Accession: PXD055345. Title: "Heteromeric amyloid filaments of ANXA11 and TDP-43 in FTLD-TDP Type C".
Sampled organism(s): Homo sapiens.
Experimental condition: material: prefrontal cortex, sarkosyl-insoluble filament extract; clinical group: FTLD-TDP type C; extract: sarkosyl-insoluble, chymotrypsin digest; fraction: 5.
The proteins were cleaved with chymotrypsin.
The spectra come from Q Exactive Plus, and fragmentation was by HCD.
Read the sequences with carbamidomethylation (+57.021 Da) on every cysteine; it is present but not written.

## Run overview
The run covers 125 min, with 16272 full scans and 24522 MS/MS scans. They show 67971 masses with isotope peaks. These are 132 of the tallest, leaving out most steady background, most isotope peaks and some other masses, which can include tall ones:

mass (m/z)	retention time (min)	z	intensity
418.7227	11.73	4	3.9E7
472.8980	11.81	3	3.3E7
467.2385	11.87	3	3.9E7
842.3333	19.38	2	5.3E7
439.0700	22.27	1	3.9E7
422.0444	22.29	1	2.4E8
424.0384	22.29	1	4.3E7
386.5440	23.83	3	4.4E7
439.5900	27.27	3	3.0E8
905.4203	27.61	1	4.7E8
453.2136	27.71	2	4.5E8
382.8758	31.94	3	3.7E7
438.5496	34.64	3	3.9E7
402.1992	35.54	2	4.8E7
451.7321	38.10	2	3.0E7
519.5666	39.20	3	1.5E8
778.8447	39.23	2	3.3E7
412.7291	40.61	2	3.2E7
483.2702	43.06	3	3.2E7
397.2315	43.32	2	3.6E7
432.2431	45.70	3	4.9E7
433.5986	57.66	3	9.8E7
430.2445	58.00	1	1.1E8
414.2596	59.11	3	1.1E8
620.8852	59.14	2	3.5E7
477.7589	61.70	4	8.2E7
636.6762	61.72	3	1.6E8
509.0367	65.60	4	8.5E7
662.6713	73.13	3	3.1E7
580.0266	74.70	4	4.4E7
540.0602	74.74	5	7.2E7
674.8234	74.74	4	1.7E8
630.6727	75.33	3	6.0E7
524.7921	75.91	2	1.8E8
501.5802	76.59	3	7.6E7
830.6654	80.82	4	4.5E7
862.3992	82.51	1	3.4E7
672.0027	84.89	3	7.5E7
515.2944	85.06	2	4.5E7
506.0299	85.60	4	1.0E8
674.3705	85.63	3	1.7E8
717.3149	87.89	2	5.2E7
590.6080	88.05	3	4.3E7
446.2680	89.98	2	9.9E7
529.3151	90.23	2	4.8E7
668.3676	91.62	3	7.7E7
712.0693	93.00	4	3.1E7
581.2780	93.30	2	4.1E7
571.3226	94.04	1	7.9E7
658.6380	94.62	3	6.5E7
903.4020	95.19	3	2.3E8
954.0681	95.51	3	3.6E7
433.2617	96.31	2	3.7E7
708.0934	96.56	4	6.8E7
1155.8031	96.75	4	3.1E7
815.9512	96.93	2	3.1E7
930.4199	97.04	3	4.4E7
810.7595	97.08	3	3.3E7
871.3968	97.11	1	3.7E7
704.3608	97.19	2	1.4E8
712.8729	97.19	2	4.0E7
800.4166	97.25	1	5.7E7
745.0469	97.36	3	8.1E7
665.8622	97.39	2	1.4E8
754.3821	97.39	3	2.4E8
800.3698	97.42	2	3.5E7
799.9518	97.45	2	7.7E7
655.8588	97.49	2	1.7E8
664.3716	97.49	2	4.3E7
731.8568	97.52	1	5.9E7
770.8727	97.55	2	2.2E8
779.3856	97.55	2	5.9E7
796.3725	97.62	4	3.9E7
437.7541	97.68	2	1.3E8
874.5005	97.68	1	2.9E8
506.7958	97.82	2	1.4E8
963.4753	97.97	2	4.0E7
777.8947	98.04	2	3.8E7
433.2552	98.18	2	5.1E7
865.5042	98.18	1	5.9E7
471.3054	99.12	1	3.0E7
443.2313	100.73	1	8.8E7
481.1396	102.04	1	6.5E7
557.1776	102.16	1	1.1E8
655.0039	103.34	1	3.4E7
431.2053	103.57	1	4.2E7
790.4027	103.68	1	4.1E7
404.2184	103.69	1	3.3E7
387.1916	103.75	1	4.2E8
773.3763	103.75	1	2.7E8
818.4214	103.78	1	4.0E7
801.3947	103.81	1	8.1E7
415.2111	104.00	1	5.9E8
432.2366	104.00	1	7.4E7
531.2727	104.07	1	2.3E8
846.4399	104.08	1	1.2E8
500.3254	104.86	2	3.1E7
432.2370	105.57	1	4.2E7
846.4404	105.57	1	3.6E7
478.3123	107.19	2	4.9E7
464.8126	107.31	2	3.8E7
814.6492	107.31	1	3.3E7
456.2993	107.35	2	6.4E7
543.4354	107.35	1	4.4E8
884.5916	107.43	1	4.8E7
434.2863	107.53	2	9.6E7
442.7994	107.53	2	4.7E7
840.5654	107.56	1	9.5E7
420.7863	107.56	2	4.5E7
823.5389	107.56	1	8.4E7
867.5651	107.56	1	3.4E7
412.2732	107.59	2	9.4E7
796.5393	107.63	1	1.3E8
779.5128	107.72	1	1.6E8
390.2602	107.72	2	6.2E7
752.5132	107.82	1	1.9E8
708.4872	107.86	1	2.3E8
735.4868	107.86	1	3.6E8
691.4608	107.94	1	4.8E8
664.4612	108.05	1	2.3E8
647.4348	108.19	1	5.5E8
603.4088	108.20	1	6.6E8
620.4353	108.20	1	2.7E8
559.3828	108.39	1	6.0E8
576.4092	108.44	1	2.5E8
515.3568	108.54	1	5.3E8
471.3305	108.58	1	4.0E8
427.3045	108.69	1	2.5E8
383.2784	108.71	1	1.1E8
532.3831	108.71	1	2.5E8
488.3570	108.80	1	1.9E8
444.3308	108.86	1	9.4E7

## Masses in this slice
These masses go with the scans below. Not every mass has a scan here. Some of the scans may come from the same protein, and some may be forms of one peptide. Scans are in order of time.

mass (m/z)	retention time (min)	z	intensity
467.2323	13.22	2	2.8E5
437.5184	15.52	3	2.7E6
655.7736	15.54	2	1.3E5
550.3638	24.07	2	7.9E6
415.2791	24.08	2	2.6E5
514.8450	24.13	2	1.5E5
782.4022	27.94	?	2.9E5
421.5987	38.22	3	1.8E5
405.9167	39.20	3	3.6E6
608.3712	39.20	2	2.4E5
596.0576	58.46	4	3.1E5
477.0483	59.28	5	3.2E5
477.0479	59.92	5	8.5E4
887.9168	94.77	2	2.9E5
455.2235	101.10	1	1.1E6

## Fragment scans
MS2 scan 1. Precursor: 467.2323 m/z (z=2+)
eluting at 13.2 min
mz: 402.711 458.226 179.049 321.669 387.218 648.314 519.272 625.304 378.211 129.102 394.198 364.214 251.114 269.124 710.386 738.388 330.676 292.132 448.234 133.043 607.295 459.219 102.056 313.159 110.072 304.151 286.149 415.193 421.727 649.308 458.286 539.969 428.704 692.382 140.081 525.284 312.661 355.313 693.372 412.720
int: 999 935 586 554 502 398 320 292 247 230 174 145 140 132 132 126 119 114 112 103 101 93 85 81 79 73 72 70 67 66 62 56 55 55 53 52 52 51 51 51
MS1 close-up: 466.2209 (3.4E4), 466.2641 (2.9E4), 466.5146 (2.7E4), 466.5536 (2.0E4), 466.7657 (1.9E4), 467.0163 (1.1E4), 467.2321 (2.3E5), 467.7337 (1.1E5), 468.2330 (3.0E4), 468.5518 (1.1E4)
Fragment annotation: y6^2+ 402.711; p-H2O^2+ 458.226; y1 179.049; b5^2+ 321.669; y5 648.314; y4 519.272; b5-NH3 625.304; b6^2+ 378.211; y6-NH3^2+ 394.198; b2-NH3 269.124; b6-NH3 738.388; y2 292.132; y3 448.234; C(cam) immonium 133.043; a1 102.056; b5-NH3^2+ 313.159; b2 286.149; b3 415.193; b5-H2O^2+ 312.661
Possible sequences:
* EREARIC	99%

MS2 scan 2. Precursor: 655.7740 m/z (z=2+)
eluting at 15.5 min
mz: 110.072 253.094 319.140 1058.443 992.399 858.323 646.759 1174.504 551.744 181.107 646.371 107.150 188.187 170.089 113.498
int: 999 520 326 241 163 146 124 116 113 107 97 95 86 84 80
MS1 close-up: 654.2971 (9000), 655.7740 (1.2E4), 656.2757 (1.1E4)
Fragment annotation: H immonium 110.072; b2 253.094; y2 319.140; y9 1058.443; b9 992.399; y7 858.323; p-H2O^2+ 646.759
Possible sequences:
* HDSISEEGHHY	90%

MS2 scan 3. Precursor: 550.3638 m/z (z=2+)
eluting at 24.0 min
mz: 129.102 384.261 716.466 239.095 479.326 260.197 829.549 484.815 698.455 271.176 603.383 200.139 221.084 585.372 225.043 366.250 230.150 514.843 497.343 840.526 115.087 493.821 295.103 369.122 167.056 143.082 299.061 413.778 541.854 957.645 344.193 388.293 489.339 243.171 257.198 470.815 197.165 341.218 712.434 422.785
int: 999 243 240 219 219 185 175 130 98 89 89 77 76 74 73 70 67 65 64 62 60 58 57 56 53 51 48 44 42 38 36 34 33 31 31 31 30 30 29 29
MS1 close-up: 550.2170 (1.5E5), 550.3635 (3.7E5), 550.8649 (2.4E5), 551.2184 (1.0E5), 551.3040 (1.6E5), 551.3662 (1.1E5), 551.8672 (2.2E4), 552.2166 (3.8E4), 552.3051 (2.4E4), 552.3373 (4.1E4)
Fragment annotation: b4 384.261; y6 716.466; y8^2+ 479.326; y2 260.197; y7 829.549; b9^2+ 484.815; y6-H2O 698.455; b3 271.176; y5 603.383; int(AK) 200.139; y5-H2O 585.372; b4-H2O 366.250; int(TK) 230.150; y9^2+ 514.843; b5 497.343; b8 840.526; a2 115.087; b2 143.082; p-NH3^2+ 541.854; y8 957.645; int(NTK) 344.193; y3 388.293; y4 489.339; y2-NH3 243.171; int(KK) 257.198; y8-NH3^2+ 470.815; int(IIN) 341.218; b7 712.434
Possible sequences:
* AAKIINTKKL	99%

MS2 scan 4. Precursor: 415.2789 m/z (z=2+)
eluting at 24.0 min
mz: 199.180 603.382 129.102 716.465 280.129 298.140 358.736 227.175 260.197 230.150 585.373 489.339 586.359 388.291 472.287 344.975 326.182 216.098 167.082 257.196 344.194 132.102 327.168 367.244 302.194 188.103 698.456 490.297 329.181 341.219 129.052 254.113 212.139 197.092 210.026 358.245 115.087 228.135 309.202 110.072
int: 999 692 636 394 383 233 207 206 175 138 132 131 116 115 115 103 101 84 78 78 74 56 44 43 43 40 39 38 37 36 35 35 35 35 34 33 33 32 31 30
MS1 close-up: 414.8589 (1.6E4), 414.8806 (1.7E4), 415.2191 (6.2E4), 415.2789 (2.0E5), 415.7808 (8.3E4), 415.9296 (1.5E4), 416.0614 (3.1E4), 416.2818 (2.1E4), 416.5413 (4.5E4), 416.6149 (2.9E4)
Against scan 3, this peptide measures about 270.17 Da lighter. The two peak together, so the shorter may have broken off the longer in the ion source. The peaks in common include scan 3's y2, y3, y4, y5 and y6. Moved by the same mass: that scan's b5 to 227.175 (b2 here).
Fragment annotation: a2 199.180; y5 603.382; y6 716.465; y6^2+ 358.736; b2 227.175; y2 260.197; int(TK) 230.150; y5-H2O 585.373; y4 489.339; y5-NH3 586.359; y3 388.291; int(NTKK) 472.287; int(NTK-H2O) 326.182; int(NT) 216.098; int(KK) 257.196; int(NTK) 344.194; y1 132.102; y5^2+ 302.194; int(NT-CO) 188.103; b6 698.456; int(INT) 329.181; b3 341.219; int(TK-H2O) 212.139; int(TKK) 358.245; int(IN) 228.135
Possible sequences:
* IINTKKL	99%

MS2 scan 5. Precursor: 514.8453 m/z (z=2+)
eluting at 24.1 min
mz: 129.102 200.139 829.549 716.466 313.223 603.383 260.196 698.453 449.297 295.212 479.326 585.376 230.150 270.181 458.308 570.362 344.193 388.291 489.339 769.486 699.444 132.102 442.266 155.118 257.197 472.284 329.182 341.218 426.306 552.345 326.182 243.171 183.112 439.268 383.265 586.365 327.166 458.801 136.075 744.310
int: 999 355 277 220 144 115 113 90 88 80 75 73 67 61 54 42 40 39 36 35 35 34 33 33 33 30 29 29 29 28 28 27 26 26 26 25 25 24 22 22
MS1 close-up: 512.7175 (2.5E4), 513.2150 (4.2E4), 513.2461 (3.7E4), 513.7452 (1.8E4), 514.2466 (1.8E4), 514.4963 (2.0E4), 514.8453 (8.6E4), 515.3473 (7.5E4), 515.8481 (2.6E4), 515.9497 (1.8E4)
Against scan 3, this peptide measures about 71.04 Da lighter. Shared peaks include that scan's y2, y3, y4, y5, y6, y7 and y8^2+. Moved by the same mass, divided by the ion's charge: that scan's b3 to 200.139 (b2 here), b4 to 313.223 (b3 here), b5 to 426.306 (b4 here), b8 to 769.486 (b7 here), b9^2+ to 449.297 (b8^2+ here).
Fragment annotation: b2 200.139; y7 829.549; y6 716.466; b3 313.223; y5 603.383; y2 260.196; y6-H2O 698.453; b8^2+ 449.297; b3-H2O 295.212; y8^2+ 479.326; y5-H2O 585.376; int(TK) 230.150; int(NTK) 344.193; y3 388.291; y4 489.339; b7 769.486; y6-NH3 699.444; y1 132.102; int(IINT) 442.266; int(KK) 257.197; int(NTKK) 472.284; int(INT) 329.182; int(IIN) 341.218; b4 426.306; int(NTK-H2O) 326.182; y2-NH3 243.171; b2-NH3 183.112
Possible sequences:
* AKIINTKKL	99%

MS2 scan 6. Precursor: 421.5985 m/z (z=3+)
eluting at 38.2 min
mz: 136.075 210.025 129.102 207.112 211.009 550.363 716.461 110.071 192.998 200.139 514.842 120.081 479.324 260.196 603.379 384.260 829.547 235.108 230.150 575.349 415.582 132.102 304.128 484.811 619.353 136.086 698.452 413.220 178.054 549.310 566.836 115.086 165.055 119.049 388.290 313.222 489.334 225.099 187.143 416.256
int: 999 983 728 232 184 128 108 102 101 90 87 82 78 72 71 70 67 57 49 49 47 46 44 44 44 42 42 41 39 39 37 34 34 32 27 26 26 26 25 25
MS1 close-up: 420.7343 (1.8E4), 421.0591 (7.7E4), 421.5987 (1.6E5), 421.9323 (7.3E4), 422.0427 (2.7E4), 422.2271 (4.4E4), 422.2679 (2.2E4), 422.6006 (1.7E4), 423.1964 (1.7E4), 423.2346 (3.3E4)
Compared with scan 3, the neutral mass is about 163.06 Da heavier. The peaks in common include scan 3's y2, y3, y4, y5, y6, y7, y8^2+ and y9^2+.
Fragment annotation: Y immonium 136.075; a2 207.112; y10^2+ 550.363; y6 716.461; int(AK) 200.139; y9^2+ 514.842; y8^2+ 479.324; y2 260.196; y5 603.379; int(AAKI) 384.260; y7 829.547; b2 235.108; int(TK) 230.150; y1 132.102; y6-H2O 698.452; y3 388.290; int(AKI) 313.222; y4 489.334
Possible sequences:
* YAAKIINTKKL	99%

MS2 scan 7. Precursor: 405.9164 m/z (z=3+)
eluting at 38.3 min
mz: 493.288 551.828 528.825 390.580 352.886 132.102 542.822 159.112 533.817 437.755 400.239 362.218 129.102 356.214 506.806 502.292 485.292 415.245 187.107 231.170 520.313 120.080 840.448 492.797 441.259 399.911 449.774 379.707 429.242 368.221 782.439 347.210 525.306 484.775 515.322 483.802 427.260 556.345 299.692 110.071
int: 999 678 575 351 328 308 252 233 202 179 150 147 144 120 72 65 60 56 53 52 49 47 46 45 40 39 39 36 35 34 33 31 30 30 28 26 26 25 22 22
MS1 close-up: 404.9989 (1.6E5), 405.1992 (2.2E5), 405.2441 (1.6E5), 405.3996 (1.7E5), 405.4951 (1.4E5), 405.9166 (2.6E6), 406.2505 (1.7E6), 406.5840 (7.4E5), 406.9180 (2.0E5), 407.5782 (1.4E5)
Fragment annotation: b8^2+ 493.288; y1 132.102; b9^2+ 542.822; a2 159.112; b9-H2O^2+ 533.817; p-NH3^3+ 400.239; y8-NH3^2+ 506.806; b2 187.107; y2 231.170; b7-NH3 840.448; p-H2O^3+ 399.911; b6^2+ 379.707; b7^2+ 429.242; b8-NH3^2+ 484.775; y8^2+ 515.322; y9-NH3^2+ 556.345; b5^2+ 299.692
Possible sequences:
* SVVRRCVKVL	99%

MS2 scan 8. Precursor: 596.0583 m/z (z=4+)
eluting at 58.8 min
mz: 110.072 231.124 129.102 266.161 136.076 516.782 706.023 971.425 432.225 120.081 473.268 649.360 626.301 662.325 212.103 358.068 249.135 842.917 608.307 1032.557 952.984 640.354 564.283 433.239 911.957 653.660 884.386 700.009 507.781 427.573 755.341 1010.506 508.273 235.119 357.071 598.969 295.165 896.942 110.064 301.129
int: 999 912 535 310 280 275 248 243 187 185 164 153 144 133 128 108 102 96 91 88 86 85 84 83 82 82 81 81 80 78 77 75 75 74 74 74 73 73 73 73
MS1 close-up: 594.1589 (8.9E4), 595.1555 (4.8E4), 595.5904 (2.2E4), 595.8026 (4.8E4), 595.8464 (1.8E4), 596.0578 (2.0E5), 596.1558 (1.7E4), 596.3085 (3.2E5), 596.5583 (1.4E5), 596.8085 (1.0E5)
Fragment annotation: H immonium 110.072; b2 266.161; Y immonium 136.076; y18^3+ 706.023; y8 971.425; y3 432.225; b11^2+ 649.360; y5 626.301; int(PN) 212.103; b2-NH3 249.135; y16^2+ 952.984; b11-H2O^2+ 640.354; b11^3+ 433.239; y7 884.386; y6 755.341; int(HP) 235.119; y2 295.165; int(HY) 301.129
Possible sequences:
* KHPNIVRLHDSISEEGHHYL	90%

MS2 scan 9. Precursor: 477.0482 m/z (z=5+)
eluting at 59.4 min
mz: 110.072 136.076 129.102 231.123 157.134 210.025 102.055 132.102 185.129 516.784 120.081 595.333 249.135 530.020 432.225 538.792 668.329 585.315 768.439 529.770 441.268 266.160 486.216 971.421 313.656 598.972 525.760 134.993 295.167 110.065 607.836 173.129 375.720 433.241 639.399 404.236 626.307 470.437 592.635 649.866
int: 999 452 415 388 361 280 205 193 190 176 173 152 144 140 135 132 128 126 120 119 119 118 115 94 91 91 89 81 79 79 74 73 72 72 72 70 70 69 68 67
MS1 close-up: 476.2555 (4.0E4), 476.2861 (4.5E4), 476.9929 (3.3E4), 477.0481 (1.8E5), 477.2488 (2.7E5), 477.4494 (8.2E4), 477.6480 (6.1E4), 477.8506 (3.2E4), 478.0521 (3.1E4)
Same neutral mass as scan 8, in a different charge state. The peaks in common include that scan's b2, b11^3+, y2, y3, y5 and y8.
Fragment annotation: H immonium 110.072; Y immonium 136.076; E immonium 102.055; y1 132.102; b2-NH3 249.135; y3 432.225; b2 266.160; y8^2+ 486.216; y8 971.421; y5^2+ 313.656; y2 295.167; b11^3+ 433.241; b10^3+ 404.236; y5 626.307
Possible sequences:
* KHPNIVRLHDSISEEGHHYL	90%

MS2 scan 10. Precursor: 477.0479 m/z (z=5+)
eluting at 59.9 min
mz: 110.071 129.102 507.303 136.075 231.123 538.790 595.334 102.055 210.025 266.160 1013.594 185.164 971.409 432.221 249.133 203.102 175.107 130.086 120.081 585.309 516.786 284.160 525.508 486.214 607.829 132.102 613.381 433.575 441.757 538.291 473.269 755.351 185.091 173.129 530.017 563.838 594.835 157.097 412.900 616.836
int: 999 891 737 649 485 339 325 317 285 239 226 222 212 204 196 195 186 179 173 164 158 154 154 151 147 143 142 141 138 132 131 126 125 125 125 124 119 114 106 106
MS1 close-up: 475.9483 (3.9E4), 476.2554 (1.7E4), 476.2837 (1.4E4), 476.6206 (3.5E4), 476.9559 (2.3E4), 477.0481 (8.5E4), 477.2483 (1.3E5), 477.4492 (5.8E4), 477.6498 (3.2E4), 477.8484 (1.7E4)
Same neutral mass as scan 8, in a different charge state. Recurring here: scan 8's b2, y3, y6 and y8.
Fragment annotation: H immonium 110.071; Y immonium 136.075; E immonium 102.055; b2 266.160; y8 971.409; y3 432.221; b2-NH3 249.133; y8^2+ 486.214; y1 132.102; y6 755.351
Possible sequences:
* KHPNIVRLHDSISEEGHHYL	90%

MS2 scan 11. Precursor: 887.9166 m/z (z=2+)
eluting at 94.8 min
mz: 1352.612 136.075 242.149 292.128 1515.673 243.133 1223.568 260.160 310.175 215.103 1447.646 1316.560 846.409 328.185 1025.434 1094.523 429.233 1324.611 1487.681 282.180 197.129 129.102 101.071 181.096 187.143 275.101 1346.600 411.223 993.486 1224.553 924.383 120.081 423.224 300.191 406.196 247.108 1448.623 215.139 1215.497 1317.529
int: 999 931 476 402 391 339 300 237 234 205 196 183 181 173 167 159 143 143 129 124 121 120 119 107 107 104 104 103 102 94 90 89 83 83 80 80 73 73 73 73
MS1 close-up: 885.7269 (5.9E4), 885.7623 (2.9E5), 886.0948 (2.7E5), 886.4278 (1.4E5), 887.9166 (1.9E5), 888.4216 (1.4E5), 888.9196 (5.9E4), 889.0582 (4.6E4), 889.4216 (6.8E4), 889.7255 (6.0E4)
Fragment annotation: b11 1352.612; Y immonium 136.075; y2-H2O 242.149; int(YQ) 292.128; b12 1515.673; y2-NH3 243.133; b10 1223.568; y2 260.160; b3-H2O 310.175; b2 215.103; y11 1447.646; b7 846.409; b3 328.185; b9 1094.523; b4 429.233; a11 1324.611; a12 1487.681; int(TI-H2O) 197.129; Q immonium 101.071; int(TI-CO) 187.143; y10 1346.600; b4-H2O 411.223; b8 993.486; F immonium 120.081; y3 423.224; a3 300.191; y3-NH3 406.196; int(TI) 215.139
Possible sequences:
* [+42.0106]-ATITCTRFTEEYQL	99%

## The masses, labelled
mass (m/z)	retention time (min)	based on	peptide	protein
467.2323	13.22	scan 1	EREARIC	CAMK2A (or a close relative)
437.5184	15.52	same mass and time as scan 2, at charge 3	HDSISEEGHHY	CAMK2A
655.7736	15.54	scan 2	HDSISEEGHHY	CAMK2A
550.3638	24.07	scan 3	AAKIINTKKL	CAMK2A (or a close relative)
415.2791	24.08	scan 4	IINTKKL	CAMK2A (or a close relative)
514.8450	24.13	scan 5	AKIINTKKL	CAMK2A (or a close relative)
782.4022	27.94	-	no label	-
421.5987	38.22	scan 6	YAAKIINTKKL	CAMK2A (or a close relative)
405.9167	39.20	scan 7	SVVRRCVKVL	CAMK2A
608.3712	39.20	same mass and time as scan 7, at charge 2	SVVRRCVKVL	CAMK2A
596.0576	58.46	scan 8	KHPNIVRLHDSISEEGHHYL	CAMK2A
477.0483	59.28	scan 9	KHPNIVRLHDSISEEGHHYL	CAMK2A
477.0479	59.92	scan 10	KHPNIVRLHDSISEEGHHYL	CAMK2A
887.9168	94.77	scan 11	[+42.0106]-ATITCTRFTEEYQL	CAMK2A
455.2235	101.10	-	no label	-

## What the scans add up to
- Scans 1, 2, 3, 4, 5, 6, 7, 8, 9, 10 and 11: 9 peptides of Calcium/calmodulin-dependent protein kinase type II subunit alpha (CAMK2A, Q9UQM7). These scans cover residues 2-15, 25-34, 39-49, 58-64 and 68-87 of its 478 residues. 5 of the peptides could also come from a close relative.